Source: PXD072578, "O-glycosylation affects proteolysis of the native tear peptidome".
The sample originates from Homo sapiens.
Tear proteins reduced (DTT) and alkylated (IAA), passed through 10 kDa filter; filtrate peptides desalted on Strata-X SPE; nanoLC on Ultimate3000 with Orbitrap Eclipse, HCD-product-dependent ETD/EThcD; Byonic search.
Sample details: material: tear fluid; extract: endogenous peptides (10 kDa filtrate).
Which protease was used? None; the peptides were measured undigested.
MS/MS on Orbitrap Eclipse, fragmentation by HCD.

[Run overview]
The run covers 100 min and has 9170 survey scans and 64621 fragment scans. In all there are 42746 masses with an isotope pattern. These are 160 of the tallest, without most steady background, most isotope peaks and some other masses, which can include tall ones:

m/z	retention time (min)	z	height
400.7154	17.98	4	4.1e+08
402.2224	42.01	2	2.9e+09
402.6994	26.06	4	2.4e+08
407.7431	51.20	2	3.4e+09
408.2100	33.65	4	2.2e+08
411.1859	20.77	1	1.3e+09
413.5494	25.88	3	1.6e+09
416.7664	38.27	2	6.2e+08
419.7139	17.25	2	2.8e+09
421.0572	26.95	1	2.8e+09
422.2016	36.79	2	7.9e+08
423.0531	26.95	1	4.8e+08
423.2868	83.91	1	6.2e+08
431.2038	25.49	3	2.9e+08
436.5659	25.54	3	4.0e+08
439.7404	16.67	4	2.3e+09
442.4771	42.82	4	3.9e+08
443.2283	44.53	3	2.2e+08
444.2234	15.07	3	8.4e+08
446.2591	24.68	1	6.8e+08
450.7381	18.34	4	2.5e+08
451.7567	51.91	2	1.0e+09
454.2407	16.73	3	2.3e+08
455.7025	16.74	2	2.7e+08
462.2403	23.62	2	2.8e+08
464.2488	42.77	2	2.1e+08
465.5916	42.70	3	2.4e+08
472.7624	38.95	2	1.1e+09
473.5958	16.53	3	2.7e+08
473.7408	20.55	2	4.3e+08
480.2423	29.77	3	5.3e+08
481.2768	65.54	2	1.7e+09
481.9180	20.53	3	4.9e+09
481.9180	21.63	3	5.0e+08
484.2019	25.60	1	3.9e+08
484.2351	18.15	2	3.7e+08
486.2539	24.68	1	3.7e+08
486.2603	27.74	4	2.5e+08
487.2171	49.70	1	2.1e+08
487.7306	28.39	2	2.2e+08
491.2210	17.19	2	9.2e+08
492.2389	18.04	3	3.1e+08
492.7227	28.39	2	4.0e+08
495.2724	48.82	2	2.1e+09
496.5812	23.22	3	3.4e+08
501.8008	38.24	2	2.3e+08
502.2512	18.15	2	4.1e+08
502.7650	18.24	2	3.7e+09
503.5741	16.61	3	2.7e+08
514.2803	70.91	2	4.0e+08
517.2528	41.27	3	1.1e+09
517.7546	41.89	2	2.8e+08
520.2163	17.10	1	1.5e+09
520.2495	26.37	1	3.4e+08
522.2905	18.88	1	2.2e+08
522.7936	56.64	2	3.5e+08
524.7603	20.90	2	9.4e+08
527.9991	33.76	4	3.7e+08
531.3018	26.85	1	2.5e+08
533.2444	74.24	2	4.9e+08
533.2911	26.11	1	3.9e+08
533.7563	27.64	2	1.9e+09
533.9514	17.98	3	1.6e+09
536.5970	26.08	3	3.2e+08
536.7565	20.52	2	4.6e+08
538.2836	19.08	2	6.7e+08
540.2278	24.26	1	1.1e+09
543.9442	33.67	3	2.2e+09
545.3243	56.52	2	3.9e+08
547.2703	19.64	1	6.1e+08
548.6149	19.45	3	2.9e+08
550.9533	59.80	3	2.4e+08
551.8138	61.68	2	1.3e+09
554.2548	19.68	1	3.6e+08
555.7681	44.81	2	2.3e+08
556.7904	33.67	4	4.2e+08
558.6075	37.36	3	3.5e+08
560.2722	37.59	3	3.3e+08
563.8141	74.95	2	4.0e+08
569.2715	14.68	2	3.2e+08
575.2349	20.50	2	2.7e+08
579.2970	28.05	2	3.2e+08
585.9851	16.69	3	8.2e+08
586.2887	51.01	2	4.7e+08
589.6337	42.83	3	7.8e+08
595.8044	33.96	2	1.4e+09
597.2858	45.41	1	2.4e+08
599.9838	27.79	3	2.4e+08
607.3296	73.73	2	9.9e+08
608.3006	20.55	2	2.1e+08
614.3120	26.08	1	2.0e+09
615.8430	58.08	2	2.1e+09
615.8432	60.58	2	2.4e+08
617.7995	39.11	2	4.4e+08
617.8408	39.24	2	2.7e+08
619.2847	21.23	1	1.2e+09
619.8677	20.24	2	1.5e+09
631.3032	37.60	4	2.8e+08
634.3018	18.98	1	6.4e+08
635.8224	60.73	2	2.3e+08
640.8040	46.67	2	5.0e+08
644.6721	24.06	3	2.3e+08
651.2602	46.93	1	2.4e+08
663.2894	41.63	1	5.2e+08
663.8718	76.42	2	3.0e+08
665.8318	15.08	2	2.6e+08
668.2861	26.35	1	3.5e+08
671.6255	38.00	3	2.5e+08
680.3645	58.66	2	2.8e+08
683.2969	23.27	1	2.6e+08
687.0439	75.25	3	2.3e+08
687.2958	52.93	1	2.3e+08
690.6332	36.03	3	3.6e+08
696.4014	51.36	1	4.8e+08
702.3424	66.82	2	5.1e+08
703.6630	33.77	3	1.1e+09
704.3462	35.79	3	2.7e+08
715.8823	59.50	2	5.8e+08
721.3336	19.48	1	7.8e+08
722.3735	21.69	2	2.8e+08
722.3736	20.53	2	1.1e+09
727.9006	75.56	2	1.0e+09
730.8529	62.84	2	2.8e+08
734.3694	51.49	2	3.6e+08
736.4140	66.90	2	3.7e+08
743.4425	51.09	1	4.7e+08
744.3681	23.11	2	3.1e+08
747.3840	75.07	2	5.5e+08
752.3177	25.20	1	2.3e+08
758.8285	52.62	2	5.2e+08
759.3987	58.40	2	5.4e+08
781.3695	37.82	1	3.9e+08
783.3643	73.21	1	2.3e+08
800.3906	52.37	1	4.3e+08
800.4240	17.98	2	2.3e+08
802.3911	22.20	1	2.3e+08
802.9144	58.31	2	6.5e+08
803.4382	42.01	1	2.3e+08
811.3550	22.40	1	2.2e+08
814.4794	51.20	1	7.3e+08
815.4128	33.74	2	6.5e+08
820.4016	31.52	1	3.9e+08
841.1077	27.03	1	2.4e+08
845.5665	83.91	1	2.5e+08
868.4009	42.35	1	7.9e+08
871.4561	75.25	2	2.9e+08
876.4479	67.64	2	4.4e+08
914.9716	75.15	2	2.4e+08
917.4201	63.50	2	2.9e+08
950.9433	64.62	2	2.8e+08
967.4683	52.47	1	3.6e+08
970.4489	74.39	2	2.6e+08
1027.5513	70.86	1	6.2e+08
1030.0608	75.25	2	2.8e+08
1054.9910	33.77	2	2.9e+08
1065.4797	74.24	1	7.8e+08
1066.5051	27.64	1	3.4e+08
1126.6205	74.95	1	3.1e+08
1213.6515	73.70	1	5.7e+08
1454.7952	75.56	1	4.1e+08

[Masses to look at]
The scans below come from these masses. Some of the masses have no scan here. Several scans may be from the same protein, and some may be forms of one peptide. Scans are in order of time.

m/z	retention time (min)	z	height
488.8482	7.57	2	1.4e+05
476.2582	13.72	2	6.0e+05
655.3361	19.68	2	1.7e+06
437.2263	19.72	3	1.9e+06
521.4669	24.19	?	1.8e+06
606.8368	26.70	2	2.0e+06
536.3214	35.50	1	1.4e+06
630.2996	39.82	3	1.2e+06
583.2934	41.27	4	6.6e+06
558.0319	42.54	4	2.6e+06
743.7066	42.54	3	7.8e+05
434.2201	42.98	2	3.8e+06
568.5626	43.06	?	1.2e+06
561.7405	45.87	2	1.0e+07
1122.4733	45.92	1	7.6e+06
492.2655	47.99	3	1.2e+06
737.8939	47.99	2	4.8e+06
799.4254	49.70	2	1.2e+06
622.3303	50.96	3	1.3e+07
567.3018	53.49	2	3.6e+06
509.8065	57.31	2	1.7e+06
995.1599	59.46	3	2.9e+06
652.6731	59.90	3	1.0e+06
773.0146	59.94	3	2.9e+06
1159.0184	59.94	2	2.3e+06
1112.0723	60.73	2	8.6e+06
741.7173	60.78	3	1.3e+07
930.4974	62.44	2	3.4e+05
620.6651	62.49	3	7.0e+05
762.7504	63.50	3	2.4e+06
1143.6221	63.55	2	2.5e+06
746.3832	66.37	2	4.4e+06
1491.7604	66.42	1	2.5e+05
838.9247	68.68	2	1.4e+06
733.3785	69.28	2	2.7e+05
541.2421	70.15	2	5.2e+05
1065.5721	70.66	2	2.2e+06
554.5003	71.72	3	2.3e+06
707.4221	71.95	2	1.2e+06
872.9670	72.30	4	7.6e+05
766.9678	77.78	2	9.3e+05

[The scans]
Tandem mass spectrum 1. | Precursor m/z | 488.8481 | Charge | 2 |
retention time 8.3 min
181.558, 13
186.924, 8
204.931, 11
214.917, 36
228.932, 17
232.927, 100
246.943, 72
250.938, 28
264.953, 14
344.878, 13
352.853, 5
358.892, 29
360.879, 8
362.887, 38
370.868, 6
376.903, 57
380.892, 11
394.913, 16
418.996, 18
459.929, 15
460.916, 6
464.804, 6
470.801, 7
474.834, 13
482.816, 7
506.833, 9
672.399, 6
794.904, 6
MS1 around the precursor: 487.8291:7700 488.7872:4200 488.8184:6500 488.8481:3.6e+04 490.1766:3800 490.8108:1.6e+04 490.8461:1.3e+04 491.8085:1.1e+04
Peptide call: unknown

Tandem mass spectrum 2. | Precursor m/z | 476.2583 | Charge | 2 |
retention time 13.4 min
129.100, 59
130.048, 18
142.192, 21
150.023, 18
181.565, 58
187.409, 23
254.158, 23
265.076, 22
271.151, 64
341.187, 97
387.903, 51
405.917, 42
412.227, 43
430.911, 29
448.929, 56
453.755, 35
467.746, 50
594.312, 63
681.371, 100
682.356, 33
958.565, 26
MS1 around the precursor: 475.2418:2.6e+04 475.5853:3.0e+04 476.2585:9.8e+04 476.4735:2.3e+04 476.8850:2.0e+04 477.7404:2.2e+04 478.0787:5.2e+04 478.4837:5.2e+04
Peptide call: no confident match

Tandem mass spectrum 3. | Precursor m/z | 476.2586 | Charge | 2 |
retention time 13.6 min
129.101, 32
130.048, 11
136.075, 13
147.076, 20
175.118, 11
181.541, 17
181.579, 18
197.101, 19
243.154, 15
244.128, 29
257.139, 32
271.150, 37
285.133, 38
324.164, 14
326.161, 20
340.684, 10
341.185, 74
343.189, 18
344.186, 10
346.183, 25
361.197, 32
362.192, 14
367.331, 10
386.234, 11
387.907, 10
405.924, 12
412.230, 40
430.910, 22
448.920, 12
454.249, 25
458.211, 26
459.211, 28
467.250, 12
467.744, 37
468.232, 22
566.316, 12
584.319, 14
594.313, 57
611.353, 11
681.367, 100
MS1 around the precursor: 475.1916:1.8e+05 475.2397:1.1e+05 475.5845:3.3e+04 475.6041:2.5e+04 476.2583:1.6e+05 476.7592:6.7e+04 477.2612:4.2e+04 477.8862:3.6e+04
Peptide call: GGRPSRPPQ - fairly confident, 85%
From: Basic salivary proline-rich protein 2 (PRB2, P02812) (or a close relative)
Peaks accounted for:
681.367  y(6)
341.185  y(3)
594.313  b(6)-NH3
271.150  b(3)
467.744  parent-NH3++
244.128  y(2)
346.183  b(7)-NH3++
147.076  y(1)
243.154  a(3)
584.319  y(5)
467.250  parent-H2O++
130.048  y(1)-NH3

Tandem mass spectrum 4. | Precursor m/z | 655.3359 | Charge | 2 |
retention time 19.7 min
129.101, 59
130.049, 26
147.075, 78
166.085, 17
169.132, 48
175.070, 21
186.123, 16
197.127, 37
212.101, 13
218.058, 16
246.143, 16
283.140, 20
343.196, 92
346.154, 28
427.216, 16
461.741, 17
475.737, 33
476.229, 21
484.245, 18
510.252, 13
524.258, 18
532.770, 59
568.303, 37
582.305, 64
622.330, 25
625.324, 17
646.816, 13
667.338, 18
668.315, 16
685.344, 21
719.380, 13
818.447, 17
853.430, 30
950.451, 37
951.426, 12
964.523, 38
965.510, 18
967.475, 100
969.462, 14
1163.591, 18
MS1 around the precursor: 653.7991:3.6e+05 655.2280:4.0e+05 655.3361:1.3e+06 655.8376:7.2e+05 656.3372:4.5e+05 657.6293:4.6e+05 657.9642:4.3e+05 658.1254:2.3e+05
Peptide call: C(+57.02)GKPKNPANPVQ - confident, 99%
From: Haptoglobin (HP, P00738) (or a close relative)
Peaks accounted for:
967.475  b(9)
343.196  y(3)
147.075  y(1)
582.305  b(11)++
532.770  b(10)++
169.132  internal PV-CO
964.523  y(9)
197.127  internal PV
950.451  b(9)-NH3
475.737  b(9)-NH3++
853.430  b(8)
346.154  b(3)
130.049  y(1)-NH3
622.330  internal PKNPAN
685.344  b(6)
283.140  internal NPA
1163.591  b(11)
667.338  b(6)-H2O
524.258  b(10)-NH3++
484.245  b(9)++
625.324  y(6)
246.143  y(2)
218.058  b(2)
427.216  b(8)++
186.123  internal GK
668.315  b(6)-NH3
646.816  parent-NH3++
212.101  internal NP

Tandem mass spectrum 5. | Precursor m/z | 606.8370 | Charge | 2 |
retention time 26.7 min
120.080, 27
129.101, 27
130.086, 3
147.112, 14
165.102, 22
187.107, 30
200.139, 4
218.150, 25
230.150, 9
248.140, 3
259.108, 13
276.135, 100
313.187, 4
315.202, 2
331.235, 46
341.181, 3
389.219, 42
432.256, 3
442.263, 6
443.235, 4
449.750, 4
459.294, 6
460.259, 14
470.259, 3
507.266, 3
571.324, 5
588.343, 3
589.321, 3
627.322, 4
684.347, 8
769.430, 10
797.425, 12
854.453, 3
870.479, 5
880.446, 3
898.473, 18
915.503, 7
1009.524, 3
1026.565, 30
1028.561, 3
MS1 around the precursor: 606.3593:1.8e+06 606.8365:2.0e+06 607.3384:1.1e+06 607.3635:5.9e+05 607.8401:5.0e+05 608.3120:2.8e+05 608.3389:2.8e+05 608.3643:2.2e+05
Peptide call: RDNIQGITKPA - confident, 99%
From: Histone H4 (H4C1, P62805)
Peaks accounted for:
1026.565  b(9)
187.107  y(2)
898.473  b(8)
797.425  b(7)
769.430  a(7)
684.347  b(6)
870.479  a(8)
627.322  b(5)
315.202  y(3)

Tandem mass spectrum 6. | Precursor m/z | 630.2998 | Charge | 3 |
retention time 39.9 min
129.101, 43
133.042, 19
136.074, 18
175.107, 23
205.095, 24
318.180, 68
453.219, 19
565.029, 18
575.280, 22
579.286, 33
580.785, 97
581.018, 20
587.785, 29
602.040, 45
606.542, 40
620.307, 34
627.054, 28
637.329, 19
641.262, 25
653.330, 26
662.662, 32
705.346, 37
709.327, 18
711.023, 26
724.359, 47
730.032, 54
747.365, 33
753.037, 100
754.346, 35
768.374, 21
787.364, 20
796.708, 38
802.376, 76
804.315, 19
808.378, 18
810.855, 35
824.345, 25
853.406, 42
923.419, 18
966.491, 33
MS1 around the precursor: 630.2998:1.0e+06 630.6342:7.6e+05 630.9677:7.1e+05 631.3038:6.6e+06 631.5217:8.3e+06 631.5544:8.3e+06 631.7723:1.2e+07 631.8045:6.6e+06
Peptide call: (-17.03)-QEDERIVLVDNKC(+57.02)KC(+57.02) - fairly confident, 90%
From: Immunoglobulin J chain (JCHAIN, P01591)
Peaks accounted for:
853.406  b(7)
754.346  b(6)
966.491  b(8)
641.262  b(5)
824.345  y(6)
923.419  y(7)
709.327  y(5)

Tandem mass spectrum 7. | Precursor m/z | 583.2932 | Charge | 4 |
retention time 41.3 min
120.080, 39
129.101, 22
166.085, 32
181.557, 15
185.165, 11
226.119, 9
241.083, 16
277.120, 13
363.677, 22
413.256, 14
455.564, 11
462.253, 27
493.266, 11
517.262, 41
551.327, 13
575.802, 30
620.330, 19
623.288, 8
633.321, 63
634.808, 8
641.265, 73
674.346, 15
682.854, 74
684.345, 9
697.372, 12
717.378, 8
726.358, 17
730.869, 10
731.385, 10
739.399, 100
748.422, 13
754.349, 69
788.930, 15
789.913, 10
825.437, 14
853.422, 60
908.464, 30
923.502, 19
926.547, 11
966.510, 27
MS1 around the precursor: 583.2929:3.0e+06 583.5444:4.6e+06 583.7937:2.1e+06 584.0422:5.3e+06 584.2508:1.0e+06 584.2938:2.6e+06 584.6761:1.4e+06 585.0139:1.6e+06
Relative to scan 6, this peptide measures about 441.27 Da heavier. Shared peaks include that scan's b(5), b(6), b(7) and b(8).
Peptide call: (-17.03)-QEDERIVLVDNKC(+57.02)KC(+57.02)ARIT - confident, 99%
From: Immunoglobulin J chain (JCHAIN, P01591)
Peaks accounted for:
739.399  y(12)++
682.854  y(11)++
641.265  b(5)
754.349  b(6)
633.321  y(10)++
853.422  b(7)
908.464  y(7)
575.802  y(9)++
966.510  b(8)
923.502  y(15)++
620.330  y(5)
241.083  b(2)
674.346  y(11)-NH3++
788.930  y(13)++
748.422  y(6)
697.372  y(17)+++
493.266  y(12)+++
455.564  y(11)+++
730.869  y(12)-NH3++
731.385  y(6)-NH3

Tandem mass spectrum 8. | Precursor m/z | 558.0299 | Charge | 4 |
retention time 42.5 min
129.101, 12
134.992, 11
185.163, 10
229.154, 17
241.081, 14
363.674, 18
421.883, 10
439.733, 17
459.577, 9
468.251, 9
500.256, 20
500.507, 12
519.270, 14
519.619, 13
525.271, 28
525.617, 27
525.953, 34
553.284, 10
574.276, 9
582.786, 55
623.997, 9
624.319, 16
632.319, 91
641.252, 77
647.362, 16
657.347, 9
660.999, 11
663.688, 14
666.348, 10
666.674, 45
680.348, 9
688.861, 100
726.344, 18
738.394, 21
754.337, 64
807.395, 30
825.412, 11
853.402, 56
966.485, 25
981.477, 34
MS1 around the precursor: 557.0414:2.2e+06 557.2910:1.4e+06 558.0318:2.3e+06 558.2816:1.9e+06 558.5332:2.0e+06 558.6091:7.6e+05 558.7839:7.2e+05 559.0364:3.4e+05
Compared with scan 7, the neutral mass is about 101.05 Da lighter. Shared peaks include that scan's b(2), b(5) and b(6). Moved by the same mass, divided by the ion's charge: scan 7's y(5) to 519.270 (y(4) here), y(6) to 647.362 (y(5) here), y(7) to 807.395 (y(6) here), y(9)++ to 525.271 (y(8)++ here), y(10)++ to 582.786 (y(9)++ here).
Peptide call: (-17.03)-QEDERIVLVDNKC(+57.02)KC(+57.02)ARI - confident, 99%
From: Immunoglobulin J chain (JCHAIN, P01591)
Peaks accounted for:
688.861  y(11)++
632.319  y(10)++
641.252  b(5)
754.337  b(6)
853.402  b(7)
582.786  y(9)++
807.395  y(6)
525.271  y(8)++
966.485  b(8)
738.394  y(12)++
726.344  a(6)
647.362  y(5)
663.688  y(16)+++
519.270  y(4)
241.081  b(2)
825.412  a(7)
421.883  y(10)+++
574.276  y(9)-NH3++
459.577  y(11)+++
680.348  y(11)-NH3++
468.251  y(7)++

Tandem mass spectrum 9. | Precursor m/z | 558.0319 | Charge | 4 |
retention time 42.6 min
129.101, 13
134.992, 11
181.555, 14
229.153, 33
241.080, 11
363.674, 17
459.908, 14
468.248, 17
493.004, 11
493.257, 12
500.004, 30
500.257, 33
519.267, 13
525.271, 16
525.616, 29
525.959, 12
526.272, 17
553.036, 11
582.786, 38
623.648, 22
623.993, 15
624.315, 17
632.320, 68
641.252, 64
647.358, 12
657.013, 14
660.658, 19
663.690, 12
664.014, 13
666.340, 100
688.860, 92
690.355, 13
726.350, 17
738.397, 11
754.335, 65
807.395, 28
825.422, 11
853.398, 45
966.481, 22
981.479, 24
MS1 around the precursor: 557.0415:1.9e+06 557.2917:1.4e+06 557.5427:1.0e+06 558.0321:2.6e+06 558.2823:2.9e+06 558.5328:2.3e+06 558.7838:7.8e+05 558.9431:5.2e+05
The same precursor as scan 8 and at about the same time. The peaks in common include that scan's y(6), y(7)++, y(8)++, y(9)++, y(10)++, y(11)++, y(12)++ and y(16)+++.
Peptide call: (-17.03)-QEDERIVLVDNKC(+57.02)KC(+57.02)ARI - confident, 99%
From: Immunoglobulin J chain (JCHAIN, P01591)
Peaks accounted for:
688.860  y(11)++
632.320  y(10)++
754.335  b(6)
641.252  b(5)
853.398  b(7)
582.786  y(9)++
807.395  y(6)
966.481  b(8)
468.248  y(7)++
525.271  y(8)++
519.267  y(4)
663.690  y(16)+++
647.358  y(5)
241.080  b(2)
738.397  y(12)++

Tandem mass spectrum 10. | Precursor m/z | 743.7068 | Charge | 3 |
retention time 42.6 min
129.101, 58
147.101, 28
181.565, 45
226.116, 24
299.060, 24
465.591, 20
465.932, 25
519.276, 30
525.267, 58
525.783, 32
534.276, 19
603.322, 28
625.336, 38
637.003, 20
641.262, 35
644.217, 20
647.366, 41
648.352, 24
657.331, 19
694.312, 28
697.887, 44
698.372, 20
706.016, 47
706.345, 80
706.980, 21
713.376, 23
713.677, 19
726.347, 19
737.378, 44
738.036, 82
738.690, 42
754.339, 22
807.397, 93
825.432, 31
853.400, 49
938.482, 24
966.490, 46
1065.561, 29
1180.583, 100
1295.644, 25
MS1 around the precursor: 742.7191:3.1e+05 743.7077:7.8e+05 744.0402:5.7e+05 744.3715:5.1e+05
The same neutral mass as scan 9, at another charge and at about the same time. Recurring here: that scan's b(5), b(6), b(7), b(8), y(4), y(5), y(6) and y(8)++.
Peptide call: (-17.03)-QEDERIVLVDNKC(+57.02)KC(+57.02)ARI - confident, 99%
From: Immunoglobulin J chain (JCHAIN, P01591)
Peaks accounted for:
1180.583  b(10)
807.397  y(6)
738.036  parent-NH3+++
525.267  y(8)++
853.400  b(7)
966.490  b(8)
647.366  y(5)
641.262  b(5)
519.276  y(4)
1065.561  b(9)
754.339  b(6)
726.347  a(6)

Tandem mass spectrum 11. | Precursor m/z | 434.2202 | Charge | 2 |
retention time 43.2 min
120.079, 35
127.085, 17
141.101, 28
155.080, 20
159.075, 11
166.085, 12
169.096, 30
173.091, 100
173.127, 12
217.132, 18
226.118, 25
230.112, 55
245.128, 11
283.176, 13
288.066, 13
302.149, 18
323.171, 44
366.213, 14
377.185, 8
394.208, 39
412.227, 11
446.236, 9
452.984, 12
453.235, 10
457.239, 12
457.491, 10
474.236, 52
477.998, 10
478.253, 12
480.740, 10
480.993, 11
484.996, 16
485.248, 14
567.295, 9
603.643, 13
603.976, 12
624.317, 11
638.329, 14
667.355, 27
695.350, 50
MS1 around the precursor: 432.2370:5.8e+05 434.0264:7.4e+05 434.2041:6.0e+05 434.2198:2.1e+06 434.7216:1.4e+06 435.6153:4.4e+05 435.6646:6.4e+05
Peptide call: APPQPFGPG - fairly confident, 95%
From: Submaxillary gland androgen-regulated protein 3B (SMR3B, P02814)
Peaks accounted for:
173.091  y(2)
230.112  y(3)
474.236  y(5)
695.350  b(7)
323.171  internal PPQ
394.208  b(4)
120.079  immonium F
169.096  b(2)
141.101  a(2)
667.355  a(7)
226.118  internal PQ
155.080  y(2)-H2O
302.149  internal PFG
217.132  internal PF-CO
366.213  a(4)
638.329  b(6)
624.317  internal PPQPFG
245.128  internal PF
567.295  internal PPQPF
377.185  y(4)

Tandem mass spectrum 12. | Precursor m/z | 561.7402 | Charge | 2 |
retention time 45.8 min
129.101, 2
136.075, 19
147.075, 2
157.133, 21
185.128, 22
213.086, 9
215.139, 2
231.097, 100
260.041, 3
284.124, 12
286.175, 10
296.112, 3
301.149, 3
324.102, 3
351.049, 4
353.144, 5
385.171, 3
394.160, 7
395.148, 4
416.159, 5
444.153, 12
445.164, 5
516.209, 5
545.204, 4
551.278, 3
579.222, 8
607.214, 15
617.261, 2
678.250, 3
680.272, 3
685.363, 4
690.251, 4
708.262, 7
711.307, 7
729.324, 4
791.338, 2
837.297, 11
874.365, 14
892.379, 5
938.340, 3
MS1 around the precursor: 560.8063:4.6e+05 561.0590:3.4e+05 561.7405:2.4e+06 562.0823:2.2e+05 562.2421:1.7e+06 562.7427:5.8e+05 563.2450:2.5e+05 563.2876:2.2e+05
Peptide call: ALTPDAC(+57.02)YPD - fairly confident, 90%
From: Immunoglobulin J chain (JCHAIN, P01591)
Peaks accounted for:
231.097  y(2)
185.128  b(2)
157.133  a(2)
136.075  immonium Y
607.214  y(5)-H2O
874.365  b(8)-H2O
284.124  internal PDA
444.153  internal PDAC(+57.02)
837.297  y(7)
286.175  b(3)
213.086  y(2)-H2O
394.160  y(3)
711.307  b(7)-H2O
892.379  b(8)
729.324  b(7)
551.278  b(6)-H2O
938.340  y(8)
324.102  internal C(+57.02)Y
385.171  internal TPDA
215.139  internal LT

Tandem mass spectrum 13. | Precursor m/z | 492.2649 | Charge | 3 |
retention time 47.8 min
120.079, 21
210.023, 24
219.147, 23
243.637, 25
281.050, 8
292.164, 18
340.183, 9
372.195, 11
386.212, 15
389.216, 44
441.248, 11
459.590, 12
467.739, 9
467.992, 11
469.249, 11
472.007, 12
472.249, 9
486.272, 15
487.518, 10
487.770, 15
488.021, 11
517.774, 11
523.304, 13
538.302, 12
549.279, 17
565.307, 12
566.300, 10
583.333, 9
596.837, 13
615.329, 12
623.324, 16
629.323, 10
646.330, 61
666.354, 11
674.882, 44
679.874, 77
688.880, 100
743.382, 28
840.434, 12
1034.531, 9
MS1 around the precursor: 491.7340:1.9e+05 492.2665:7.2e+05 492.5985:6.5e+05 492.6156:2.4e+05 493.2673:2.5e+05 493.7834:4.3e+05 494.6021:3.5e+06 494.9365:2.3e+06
Peptide call: FVPPPPPPPYGPGR - confident, 99%
From: Submaxillary gland androgen-regulated protein 3B (SMR3B, P02814)
Peaks accounted for:
646.330  y(6)
389.216  internal PPPP
743.382  y(7)
219.147  a(2)
120.079  immonium F
292.164  internal PPP
549.279  y(5)
486.272  internal PPPPP
386.212  y(4)
538.302  b(5)
840.434  y(8)
441.248  b(4)
372.195  y(7)++
517.774  y(10)++
469.249  y(9)++
566.300  y(11)++
1034.531  y(10)

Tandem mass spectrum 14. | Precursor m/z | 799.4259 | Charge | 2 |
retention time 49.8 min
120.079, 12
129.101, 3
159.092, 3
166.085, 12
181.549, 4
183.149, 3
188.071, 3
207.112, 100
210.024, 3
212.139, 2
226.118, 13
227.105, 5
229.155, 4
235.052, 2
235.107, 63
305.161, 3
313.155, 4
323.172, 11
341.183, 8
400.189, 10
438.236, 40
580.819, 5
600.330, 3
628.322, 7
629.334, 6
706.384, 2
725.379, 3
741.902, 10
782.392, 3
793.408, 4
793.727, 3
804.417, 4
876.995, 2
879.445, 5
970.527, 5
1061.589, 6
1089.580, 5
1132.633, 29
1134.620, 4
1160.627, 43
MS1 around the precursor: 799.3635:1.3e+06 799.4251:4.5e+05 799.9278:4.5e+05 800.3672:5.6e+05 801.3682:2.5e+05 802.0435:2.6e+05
Peptide call: GPRGPYPPGPLAPPQP - fairly confident, 90%
From: Submaxillary gland androgen-regulated protein 3B (SMR3B, P02814)
Peaks accounted for:
1160.627  b(12)
438.236  y(4)
1132.633  a(12)
226.118  y(2)-H2O
323.172  y(3)-H2O
741.902  b(15)++
341.183  y(3)
628.322  b(6)
629.334  b(13)++
1061.589  a(11)
1089.580  b(11)
580.819  b(12)++
227.105  y(2)-NH3
970.527  y(10)
879.445  b(9)
804.417  b(8)-H2O
600.330  a(6)
725.379  b(7)

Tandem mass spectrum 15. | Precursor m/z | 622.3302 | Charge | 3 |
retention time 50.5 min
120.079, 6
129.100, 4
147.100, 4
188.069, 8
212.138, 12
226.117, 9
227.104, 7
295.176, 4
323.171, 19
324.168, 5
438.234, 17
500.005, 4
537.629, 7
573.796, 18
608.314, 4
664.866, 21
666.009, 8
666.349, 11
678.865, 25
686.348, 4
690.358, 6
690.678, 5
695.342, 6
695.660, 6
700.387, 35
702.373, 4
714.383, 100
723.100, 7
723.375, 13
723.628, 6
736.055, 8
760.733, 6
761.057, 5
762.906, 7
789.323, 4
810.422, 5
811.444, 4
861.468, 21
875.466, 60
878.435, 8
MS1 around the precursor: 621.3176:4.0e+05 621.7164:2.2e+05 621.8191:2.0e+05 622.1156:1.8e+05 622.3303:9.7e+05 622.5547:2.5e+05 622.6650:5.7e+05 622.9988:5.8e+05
Compared with scan 14, this peptide measures about 267.13 Da heavier. The peaks in common include scan 14's y(4). Moved by the same mass, divided by the ion's charge: scan 14's b(12)++ to 714.383 (b(14)++ here), b(13)++ to 762.906 (b(15)++ here), b(15)++ to 875.466 (b(17)++ here).
Peptide call: (-17.03)-QRGPRGPYPPGPLAPPQP - fairly confident, 90%
From: Submaxillary gland androgen-regulated protein 3B (SMR3B, P02814)
Peaks accounted for:
714.383  b(14)++
875.466  b(17)++
678.865  b(13)++
323.171  y(3)-H2O
573.796  b(11)++
438.234  y(4)
878.435  b(8)-NH3
762.906  b(15)++
227.104  y(2)-NH3
811.444  b(16)++

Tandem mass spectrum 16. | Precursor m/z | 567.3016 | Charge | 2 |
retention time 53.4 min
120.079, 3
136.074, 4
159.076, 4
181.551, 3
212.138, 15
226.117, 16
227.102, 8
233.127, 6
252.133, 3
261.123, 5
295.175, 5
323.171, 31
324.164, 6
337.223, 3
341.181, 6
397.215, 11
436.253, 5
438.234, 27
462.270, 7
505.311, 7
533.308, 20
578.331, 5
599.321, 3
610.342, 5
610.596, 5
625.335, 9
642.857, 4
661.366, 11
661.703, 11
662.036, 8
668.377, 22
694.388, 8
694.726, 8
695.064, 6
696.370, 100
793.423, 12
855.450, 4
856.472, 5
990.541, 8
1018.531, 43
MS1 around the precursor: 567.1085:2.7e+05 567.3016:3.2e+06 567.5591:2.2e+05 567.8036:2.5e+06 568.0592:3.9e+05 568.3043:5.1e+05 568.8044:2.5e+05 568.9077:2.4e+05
Relative to scan 14, this peptide measures about 464.25 Da lighter. Shared peaks include that scan's y(3) and y(4). Moved by the same mass: scan 14's b(7) to 261.123 (b(2) here), b(11) to 625.335 (b(6) here), b(12) to 696.370 (b(7) here).
Peptide call: YPPGPLAPPQP - fairly confident, 95%
From: Submaxillary gland androgen-regulated protein 3B (SMR3B, P02814)
Peaks accounted for:
696.370  b(7)
1018.531  b(10)
323.171  y(3)-H2O
438.234  y(4)
668.377  a(7)
533.308  internal PPGPLA
226.117  y(2)-H2O
793.423  b(8)
625.335  b(6)
227.102  y(2)-NH3
990.541  a(10)
462.270  internal PPGPL
233.127  a(2)
341.181  y(3)
436.253  internal PGPLA
261.123  b(2)
136.074  immonium Y
252.133  internal PPG

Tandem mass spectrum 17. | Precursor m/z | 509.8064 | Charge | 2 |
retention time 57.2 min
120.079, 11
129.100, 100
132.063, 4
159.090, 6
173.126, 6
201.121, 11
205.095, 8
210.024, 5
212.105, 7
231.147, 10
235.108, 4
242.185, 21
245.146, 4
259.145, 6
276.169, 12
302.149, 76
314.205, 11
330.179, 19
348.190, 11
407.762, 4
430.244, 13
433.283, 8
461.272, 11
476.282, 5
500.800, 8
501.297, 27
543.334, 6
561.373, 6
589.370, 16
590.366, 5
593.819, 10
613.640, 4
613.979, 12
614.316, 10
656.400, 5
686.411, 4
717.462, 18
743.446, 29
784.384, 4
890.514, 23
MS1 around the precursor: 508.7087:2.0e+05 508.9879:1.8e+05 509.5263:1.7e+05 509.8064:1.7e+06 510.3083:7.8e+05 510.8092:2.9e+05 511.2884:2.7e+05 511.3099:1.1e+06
Peptide call: unassigned
Seems to contain ions of: KFSLLKPW (2+), giving y(1) 205.095, b(2) 276.169, y(2) 302.149, y(3) 430.244, b(5) 589.370, b(6) 717.462, y(6) 743.446, y(7) 890.514

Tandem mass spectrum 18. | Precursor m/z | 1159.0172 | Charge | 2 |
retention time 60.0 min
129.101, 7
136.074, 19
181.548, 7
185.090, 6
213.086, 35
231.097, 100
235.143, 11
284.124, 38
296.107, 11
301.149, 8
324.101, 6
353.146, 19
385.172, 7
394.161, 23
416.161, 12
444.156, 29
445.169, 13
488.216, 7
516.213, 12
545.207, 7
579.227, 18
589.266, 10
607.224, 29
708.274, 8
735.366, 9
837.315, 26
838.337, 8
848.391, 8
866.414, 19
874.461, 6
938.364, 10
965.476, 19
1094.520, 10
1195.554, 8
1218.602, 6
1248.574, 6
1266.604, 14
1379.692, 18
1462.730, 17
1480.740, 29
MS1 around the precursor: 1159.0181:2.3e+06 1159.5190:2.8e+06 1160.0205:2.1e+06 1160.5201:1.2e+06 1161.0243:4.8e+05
Compared with scan 12, this peptide measures about 1194.55 Da heavier. Shared peaks include scan 12's y(2), y(3) and y(7). Moved by the same mass: scan 12's b(2) to 1379.692 (b(13) here), b(3) to 1480.740 (b(14) here).
Peptide call: VYGGETKMVETALTPDAC(+57.02)YPD - confident, 99%
From: Immunoglobulin J chain (JCHAIN, P01591)
Peaks accounted for:
231.097  y(2)
284.124  internal PDA
213.086  y(2)-H2O
1480.740  b(14)
607.224  y(5)-H2O
444.156  internal PDAC(+57.02)
837.315  y(7)
394.161  y(3)
136.074  immonium Y
965.476  b(9)
866.414  b(8)
1379.692  b(13)
1462.730  b(14)-H2O
1266.604  b(12)
296.107  internal C(+57.02)Y-CO
235.143  a(2)
589.266  b(6)-H2O
938.364  y(8)
1094.520  b(10)
735.366  b(7)
1195.554  b(11)
848.391  b(8)-H2O
488.216  b(5)-H2O
385.172  internal TPDA
1248.574  b(12)-H2O
324.101  internal C(+57.02)Y

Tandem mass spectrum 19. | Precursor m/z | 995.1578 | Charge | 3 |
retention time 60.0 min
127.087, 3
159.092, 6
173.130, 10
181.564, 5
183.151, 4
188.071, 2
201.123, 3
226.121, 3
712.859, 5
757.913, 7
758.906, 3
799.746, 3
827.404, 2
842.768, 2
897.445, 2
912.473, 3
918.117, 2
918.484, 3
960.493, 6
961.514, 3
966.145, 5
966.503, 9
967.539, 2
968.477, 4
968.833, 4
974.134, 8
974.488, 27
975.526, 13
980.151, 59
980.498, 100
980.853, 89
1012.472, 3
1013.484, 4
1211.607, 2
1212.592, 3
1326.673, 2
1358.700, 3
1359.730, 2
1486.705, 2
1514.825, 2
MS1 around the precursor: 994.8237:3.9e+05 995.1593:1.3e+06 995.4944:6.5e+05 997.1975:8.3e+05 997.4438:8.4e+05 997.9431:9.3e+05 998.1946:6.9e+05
Peptide call: no peptide assigned

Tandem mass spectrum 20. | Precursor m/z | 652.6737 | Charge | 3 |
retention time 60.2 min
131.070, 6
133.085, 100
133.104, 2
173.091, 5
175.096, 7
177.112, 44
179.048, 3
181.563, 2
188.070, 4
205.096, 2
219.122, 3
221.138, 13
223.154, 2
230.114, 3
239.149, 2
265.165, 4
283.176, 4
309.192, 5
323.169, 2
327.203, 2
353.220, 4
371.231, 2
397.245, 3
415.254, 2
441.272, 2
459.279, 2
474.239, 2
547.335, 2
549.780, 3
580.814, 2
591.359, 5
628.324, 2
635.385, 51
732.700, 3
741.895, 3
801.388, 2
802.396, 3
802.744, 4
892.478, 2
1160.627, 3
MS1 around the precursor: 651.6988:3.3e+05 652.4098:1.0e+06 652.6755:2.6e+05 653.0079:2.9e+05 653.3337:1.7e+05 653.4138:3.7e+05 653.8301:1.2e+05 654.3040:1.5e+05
Compared with scan 14, this peptide measures about 358.16 Da heavier. Recurring here: scan 14's b(6), b(12), b(12)++ and b(15)++.
Peptide call: GPRGPYPPGPLAPPQPFGPG - fairly confident, 90%
From: Submaxillary gland androgen-regulated protein 3B (SMR3B, P02814)
Peaks accounted for:
173.091  y(2)
741.895  b(15)++
230.114  y(3)
1160.627  b(12)
474.239  y(5)
628.324  b(6)
580.814  b(12)++
892.478  b(18)++

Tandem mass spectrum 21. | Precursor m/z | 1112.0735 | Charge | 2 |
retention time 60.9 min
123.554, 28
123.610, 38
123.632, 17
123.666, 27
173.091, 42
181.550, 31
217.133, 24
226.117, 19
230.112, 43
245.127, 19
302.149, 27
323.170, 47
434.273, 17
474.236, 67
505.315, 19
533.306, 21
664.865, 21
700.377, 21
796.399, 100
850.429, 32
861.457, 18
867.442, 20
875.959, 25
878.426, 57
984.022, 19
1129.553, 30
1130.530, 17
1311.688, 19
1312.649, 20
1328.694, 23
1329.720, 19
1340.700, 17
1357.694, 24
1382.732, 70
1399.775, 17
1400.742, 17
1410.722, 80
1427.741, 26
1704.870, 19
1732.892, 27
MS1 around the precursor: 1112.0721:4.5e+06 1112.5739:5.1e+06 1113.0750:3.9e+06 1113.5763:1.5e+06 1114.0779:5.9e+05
Against scan 20, this peptide measures about 267.13 Da heavier. The peaks in common include that scan's y(2), y(3) and y(5). Moved by the same mass: that scan's b(12) to 1427.741 (b(14) here).
Peptide call: (-17.03)-QRGPRGPYPPGPLAPPQPFGPG - fairly confident, 90%
From: Submaxillary gland androgen-regulated protein 3B (SMR3B, P02814)
Peaks accounted for:
796.399  y(8)
1410.722  b(14)-NH3
474.236  y(5)
878.426  b(8)-NH3
323.170  internal PPQ
230.112  y(3)
173.091  y(2)
1129.553  b(11)-NH3
1732.892  b(17)-NH3
302.149  internal PFG
1427.741  b(14)
217.133  internal PF-CO
1328.694  y(14)
533.306  internal PPGPLA
867.442  y(9)
226.117  internal PQ
245.127  internal PF
1311.688  y(14)-NH3

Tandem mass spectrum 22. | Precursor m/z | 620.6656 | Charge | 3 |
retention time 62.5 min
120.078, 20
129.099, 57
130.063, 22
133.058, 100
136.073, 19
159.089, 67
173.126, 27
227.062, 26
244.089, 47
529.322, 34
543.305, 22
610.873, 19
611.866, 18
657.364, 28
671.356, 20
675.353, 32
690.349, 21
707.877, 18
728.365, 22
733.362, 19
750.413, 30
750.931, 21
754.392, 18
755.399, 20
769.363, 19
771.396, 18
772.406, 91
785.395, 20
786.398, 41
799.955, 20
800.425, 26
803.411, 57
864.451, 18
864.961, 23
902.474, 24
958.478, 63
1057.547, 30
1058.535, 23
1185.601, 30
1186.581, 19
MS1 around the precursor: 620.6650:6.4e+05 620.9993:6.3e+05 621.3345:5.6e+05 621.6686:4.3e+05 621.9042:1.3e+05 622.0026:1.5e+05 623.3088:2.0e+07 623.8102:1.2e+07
Peptide call: KVTSIQDWVQKTIAEN - fairly confident, 90%
From: Haptoglobin (HP, P00738)
Peaks accounted for:
133.058  y(1)
772.406  b(7)
159.089  immonium W
958.478  b(8)
803.411  y(7)
244.089  y(2)-H2O
529.322  b(5)
675.353  y(6)
1185.601  b(10)
1057.547  b(9)
902.474  y(8)
864.961  b(15)++ iso1
785.395  y(7)-H2O
707.877  b(12)++
864.451  b(15)++
754.392  b(7)-H2O

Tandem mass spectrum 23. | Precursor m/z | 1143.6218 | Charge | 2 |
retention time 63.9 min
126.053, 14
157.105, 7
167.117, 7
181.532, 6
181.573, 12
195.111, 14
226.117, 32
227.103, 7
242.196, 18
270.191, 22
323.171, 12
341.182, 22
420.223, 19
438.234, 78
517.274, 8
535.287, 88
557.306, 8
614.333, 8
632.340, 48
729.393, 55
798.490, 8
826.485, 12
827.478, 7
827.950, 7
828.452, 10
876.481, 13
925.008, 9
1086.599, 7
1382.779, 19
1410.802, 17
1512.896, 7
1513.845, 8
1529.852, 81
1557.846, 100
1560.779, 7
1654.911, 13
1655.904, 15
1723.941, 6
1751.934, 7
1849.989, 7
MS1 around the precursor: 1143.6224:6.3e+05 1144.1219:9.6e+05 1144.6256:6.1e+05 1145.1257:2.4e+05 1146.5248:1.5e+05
Peptide call: RIPPPPPAPYGPGIFPPPPPQP - fairly confident, 90%
From: Submaxillary gland androgen-regulated protein 3B (SMR3B, P02814)
Peaks accounted for:
1557.846  b(15)
535.287  y(5)
1529.852  a(15)
438.234  y(4)
729.393  y(7)
632.340  y(6)
226.117  y(2)-H2O
341.182  y(3)
270.191  b(2)
420.223  y(4)-H2O
242.196  a(2)
1410.802  b(14)
1655.904  b(16) iso1
195.111  internal PP
1654.911  b(16)
876.481  b(17)++
323.171  y(3)-H2O
826.485  b(8)
828.452  b(16)++ iso1
925.008  b(18)++
517.274  internal PPPPQ
557.306  internal PPPPPA
798.490  a(8)
167.117  internal PP-CO
227.103  y(2)-NH3
827.950  b(16)++
1086.599  b(10)
1751.934  b(17)

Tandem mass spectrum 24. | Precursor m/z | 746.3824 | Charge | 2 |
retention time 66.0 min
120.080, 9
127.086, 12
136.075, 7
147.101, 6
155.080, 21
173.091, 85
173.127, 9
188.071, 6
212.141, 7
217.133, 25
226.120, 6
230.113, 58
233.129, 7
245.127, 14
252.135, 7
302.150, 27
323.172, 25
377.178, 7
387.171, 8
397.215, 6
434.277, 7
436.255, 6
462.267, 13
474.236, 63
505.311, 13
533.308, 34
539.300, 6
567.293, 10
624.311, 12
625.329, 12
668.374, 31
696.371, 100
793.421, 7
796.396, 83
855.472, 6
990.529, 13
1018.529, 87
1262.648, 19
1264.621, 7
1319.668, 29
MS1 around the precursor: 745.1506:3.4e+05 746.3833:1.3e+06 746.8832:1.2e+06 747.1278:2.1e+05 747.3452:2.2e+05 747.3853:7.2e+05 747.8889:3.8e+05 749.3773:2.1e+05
Against scan 16, the neutral mass is about 358.16 Da heavier. The peaks in common include that scan's b(6), b(7), b(8) and b(10). Moved by the same mass: that scan's y(4) to 796.396 (y(8) here).
Peptide call: YPPGPLAPPQPFGPG - confident, 99%
From: Submaxillary gland androgen-regulated protein 3B (SMR3B, P02814)
Peaks accounted for:
696.371  b(7)
1018.529  b(10)
173.091  y(2)
796.396  y(8)
474.236  y(5)
230.113  y(3)
533.308  internal PPGPLA
668.374  a(7)
1319.668  b(13)
302.150  internal PFG
217.133  internal PF-CO
323.172  internal PPQ
155.080  y(2)-H2O
1262.648  b(12)
245.127  internal PF
462.267  internal PPGPL
625.329  b(6)
624.311  internal PPQPFG
567.293  internal PPQPF
120.080  immonium F
377.178  y(4)
252.135  internal PPG
793.421  b(8)
136.075  immonium Y
233.129  a(2)
436.255  internal PGPLA
226.120  internal PQ

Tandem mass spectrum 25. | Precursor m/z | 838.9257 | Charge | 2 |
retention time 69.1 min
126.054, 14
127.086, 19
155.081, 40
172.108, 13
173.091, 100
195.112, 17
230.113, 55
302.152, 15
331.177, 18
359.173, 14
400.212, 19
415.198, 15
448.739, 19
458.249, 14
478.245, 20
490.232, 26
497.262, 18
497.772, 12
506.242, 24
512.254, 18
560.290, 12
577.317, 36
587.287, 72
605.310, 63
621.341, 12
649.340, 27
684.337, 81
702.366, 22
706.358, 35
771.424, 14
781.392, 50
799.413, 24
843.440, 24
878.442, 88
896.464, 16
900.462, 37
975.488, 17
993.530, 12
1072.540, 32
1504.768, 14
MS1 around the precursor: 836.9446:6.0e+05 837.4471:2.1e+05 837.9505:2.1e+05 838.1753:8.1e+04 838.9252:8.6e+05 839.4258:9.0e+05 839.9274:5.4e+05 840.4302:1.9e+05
Peptide call: FGPGFVPPPPPPPYGPG - confident, 99%
From: Submaxillary gland androgen-regulated protein 3B (SMR3B, P02814)
Peaks accounted for:
173.091  y(2)
878.442  y(9)
684.337  y(7)
587.287  y(6)
605.310  b(6)
230.113  y(3)
781.392  y(8)
155.081  y(2)-H2O
577.317  a(6)
1072.540  y(11)
649.340  internal PPPPPY
490.232  y(5)
506.242  b(5)
799.413  b(8)
702.366  b(7)
478.245  a(5)
331.177  a(4)
512.254  internal PPPYG
195.112  internal PP
975.488  y(10)
896.464  b(9)
415.198  internal PPYG
302.152  b(3)
1504.768  b(15)
771.424  a(8)
359.173  b(4)
993.530  b(10)

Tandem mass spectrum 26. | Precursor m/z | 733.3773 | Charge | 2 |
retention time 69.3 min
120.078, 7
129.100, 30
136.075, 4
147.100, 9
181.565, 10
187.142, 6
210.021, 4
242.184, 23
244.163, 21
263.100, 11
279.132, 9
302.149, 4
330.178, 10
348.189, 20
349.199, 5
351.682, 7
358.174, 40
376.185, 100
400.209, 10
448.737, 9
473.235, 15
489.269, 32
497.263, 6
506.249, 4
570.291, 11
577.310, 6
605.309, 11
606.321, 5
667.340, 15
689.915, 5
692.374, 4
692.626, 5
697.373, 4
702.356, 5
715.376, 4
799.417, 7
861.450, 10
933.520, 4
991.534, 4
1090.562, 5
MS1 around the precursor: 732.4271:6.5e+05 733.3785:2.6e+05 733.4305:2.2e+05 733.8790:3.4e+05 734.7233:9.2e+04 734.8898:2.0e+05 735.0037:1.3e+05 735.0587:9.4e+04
Relative to scan 25, the neutral mass is about 211.10 Da lighter. The peaks in common include that scan's b(3), b(5), b(6), b(7) and b(8). Shifted by that mass: that scan's y(5) to 279.132 (y(2) here), y(6) to 376.185 (y(3) here), y(7) to 473.235 (y(4) here), y(8) to 570.291 (y(5) here), y(9) to 667.340 (y(6) here).
Peptide call: FGPGFVPPPPPPPY - confident, 99%
From: Submaxillary gland androgen-regulated protein 3B (SMR3B, P02814)
Peaks accounted for:
376.185  y(3)
358.174  y(3)-H2O
473.235  y(4)
667.340  y(6)
605.309  b(6)
570.291  y(5)
861.450  y(8)
279.132  y(2)
120.078  immonium F
799.417  b(8)
577.310  a(6)
702.356  b(7)
1090.562  b(11)
136.075  immonium Y
506.249  b(5)
302.149  b(3)

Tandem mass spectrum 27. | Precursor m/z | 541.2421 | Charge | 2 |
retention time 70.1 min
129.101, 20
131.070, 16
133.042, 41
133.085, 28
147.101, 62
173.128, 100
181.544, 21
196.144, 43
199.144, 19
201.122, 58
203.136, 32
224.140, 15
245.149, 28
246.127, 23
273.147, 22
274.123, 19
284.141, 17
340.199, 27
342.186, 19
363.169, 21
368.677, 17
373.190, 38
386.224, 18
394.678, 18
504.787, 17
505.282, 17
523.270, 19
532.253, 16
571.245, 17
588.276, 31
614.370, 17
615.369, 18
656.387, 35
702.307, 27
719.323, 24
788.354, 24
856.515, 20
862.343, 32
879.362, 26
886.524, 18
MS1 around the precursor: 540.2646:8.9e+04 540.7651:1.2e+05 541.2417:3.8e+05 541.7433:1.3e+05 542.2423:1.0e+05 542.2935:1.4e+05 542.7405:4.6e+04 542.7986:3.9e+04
Peptide call: no reliable match

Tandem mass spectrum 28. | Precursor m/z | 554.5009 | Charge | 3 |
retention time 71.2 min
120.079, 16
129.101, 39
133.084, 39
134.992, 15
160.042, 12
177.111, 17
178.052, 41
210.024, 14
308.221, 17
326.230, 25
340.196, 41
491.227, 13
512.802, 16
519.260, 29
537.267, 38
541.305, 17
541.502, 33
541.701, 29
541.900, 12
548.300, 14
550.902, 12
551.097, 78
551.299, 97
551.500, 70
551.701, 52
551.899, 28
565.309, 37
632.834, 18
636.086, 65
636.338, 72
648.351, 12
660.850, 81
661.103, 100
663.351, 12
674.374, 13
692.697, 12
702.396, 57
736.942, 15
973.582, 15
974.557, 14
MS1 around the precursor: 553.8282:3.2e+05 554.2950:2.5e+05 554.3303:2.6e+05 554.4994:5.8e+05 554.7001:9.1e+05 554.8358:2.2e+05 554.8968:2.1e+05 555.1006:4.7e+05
Peptide call: unknown

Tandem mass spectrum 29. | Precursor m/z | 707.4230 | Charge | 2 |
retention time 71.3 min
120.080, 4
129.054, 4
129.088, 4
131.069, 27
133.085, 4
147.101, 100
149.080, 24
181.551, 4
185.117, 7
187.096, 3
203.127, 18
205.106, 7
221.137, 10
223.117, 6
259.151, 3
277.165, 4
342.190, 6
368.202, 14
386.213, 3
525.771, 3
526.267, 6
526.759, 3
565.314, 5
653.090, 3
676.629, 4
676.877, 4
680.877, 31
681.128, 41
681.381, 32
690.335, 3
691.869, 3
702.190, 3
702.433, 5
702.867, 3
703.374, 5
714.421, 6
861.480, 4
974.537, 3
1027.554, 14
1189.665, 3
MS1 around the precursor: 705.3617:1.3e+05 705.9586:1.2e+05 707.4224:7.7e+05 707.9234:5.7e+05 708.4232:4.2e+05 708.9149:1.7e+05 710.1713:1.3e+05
Peptide call: unassigned

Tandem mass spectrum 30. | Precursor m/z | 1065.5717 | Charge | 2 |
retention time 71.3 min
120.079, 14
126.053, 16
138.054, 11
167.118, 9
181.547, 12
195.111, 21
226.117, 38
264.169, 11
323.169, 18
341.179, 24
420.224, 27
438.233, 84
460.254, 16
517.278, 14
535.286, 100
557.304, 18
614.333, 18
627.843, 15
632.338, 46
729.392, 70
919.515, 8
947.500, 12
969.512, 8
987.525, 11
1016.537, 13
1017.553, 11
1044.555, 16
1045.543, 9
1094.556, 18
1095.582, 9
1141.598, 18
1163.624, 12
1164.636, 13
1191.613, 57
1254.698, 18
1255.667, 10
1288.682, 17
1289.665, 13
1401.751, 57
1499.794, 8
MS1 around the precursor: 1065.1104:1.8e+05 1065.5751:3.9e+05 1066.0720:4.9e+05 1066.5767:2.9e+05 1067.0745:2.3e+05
Relative to scan 23, this peptide measures about 156.10 Da lighter. Shared peaks include that scan's y(3), y(4), y(5), y(6) and y(7). Shifted by that mass: that scan's b(14) to 1254.698 (b(13) here), b(15) to 1401.751 (b(14) here).
Peptide call: IPPPPPAPYGPGIFPPPPPQP - fairly confident, 90%
From: Submaxillary gland androgen-regulated protein 3B (SMR3B, P02814)
Peaks accounted for:
535.286  y(5)
438.233  y(4)
729.392  y(7)
1401.751  b(14)
632.338  y(6)
226.117  y(2)-H2O
420.224  y(4)-H2O
341.179  y(3)
195.111  internal PP
1141.598  b(12)
323.169  y(3)-H2O
1254.698  b(13)
557.304  internal PPPPPA
460.254  internal PPPPA
517.278  internal PPPPQ
120.079  immonium F
987.525  b(10)
167.118  internal PP-CO
969.512  b(10)-H2O

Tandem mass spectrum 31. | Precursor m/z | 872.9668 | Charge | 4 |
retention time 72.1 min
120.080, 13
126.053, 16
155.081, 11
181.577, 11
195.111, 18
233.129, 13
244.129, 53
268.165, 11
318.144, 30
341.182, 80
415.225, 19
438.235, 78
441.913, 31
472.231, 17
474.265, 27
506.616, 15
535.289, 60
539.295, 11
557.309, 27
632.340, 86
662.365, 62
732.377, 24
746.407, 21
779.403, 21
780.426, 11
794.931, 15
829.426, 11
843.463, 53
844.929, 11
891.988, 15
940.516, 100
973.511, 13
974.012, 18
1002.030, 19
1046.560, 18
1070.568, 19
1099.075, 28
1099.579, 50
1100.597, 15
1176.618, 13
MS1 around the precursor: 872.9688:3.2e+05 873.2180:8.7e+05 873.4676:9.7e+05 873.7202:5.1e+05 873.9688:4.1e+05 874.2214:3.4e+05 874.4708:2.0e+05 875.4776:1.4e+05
Peptide call: unknown

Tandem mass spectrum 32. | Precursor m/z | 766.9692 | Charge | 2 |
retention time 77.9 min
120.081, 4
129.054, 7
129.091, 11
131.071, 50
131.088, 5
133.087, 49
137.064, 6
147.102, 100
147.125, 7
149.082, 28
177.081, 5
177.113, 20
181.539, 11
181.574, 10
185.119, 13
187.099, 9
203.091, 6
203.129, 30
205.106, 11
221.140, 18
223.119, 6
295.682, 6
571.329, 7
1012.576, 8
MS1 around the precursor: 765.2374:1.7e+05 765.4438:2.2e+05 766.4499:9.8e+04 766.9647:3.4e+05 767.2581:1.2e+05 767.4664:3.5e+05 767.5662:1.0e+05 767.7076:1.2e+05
Peptide call: none found

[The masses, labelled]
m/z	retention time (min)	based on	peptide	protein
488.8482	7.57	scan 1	unassigned	-
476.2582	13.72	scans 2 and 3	GGRPSRPPQ	PRB2 (or a close relative)
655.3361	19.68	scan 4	C(+57.02)GKPKNPANPVQ	HP (or a close relative)
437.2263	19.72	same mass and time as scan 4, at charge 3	C(+57.02)GKPKNPANPVQ	HP (or a close relative)
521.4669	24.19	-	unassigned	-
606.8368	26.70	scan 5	RDNIQGITKPA	H4C1
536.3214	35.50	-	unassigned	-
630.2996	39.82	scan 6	(-17.03)-QEDERIVLVDNKC(+57.02)KC(+57.02)	JCHAIN
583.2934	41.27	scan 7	(-17.03)-QEDERIVLVDNKC(+57.02)KC(+57.02)ARIT	JCHAIN
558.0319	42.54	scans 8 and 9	(-17.03)-QEDERIVLVDNKC(+57.02)KC(+57.02)ARI	JCHAIN
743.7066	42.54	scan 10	(-17.03)-QEDERIVLVDNKC(+57.02)KC(+57.02)ARI	JCHAIN
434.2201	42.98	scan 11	APPQPFGPG	SMR3B
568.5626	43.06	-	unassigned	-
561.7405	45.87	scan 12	ALTPDAC(+57.02)YPD	JCHAIN
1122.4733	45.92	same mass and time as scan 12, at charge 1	ALTPDAC(+57.02)YPD	JCHAIN
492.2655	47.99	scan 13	FVPPPPPPPYGPGR	SMR3B
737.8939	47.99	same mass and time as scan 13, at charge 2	FVPPPPPPPYGPGR	SMR3B
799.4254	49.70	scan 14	GPRGPYPPGPLAPPQP	SMR3B
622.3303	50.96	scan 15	(-17.03)-QRGPRGPYPPGPLAPPQP	SMR3B
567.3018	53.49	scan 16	YPPGPLAPPQP	SMR3B
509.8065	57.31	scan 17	unassigned	-
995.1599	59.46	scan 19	unassigned	-
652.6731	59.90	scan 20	GPRGPYPPGPLAPPQPFGPG	SMR3B
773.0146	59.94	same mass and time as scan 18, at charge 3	VYGGETKMVETALTPDAC(+57.02)YPD	JCHAIN
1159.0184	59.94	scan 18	VYGGETKMVETALTPDAC(+57.02)YPD	JCHAIN
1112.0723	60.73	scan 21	(-17.03)-QRGPRGPYPPGPLAPPQPFGPG	SMR3B
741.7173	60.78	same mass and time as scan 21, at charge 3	(-17.03)-QRGPRGPYPPGPLAPPQPFGPG	SMR3B
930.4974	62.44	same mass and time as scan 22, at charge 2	KVTSIQDWVQKTIAEN	HP
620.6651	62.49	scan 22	KVTSIQDWVQKTIAEN	HP
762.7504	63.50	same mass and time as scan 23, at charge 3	RIPPPPPAPYGPGIFPPPPPQP	SMR3B
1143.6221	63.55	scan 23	RIPPPPPAPYGPGIFPPPPPQP	SMR3B
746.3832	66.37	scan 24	YPPGPLAPPQPFGPG	SMR3B
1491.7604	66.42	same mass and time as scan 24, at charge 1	YPPGPLAPPQPFGPG	SMR3B
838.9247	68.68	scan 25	FGPGFVPPPPPPPYGPG	SMR3B
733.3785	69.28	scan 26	FGPGFVPPPPPPPY	SMR3B
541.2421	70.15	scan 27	unassigned	-
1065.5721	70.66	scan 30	IPPPPPAPYGPGIFPPPPPQP	SMR3B
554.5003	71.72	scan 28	unassigned	-
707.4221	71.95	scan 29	unassigned	-
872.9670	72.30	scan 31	unassigned	-
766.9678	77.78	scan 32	unassigned	-

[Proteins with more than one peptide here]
- Scans 4 and 22: 2 peptides of Haptoglobin (HP, P00738). These scans cover residues 149-160 and 391-406 of its 406 residues. 1 of the peptides could also come from a close relative.
- Scans 6, 7, 8, 9, 10, 12 and 18: 5 peptides of Immunoglobulin J chain (JCHAIN, P01591). These scans cover residues 23-41 and 139-159 of its 159 residues.
- Scans 11, 13, 14, 15, 16, 20, 21, 23, 24, 25, 26 and 30: 12 peptides of Submaxillary gland androgen-regulated protein 3B (SMR3B, P02814). These scans cover residues 23-79 of its 79 residues.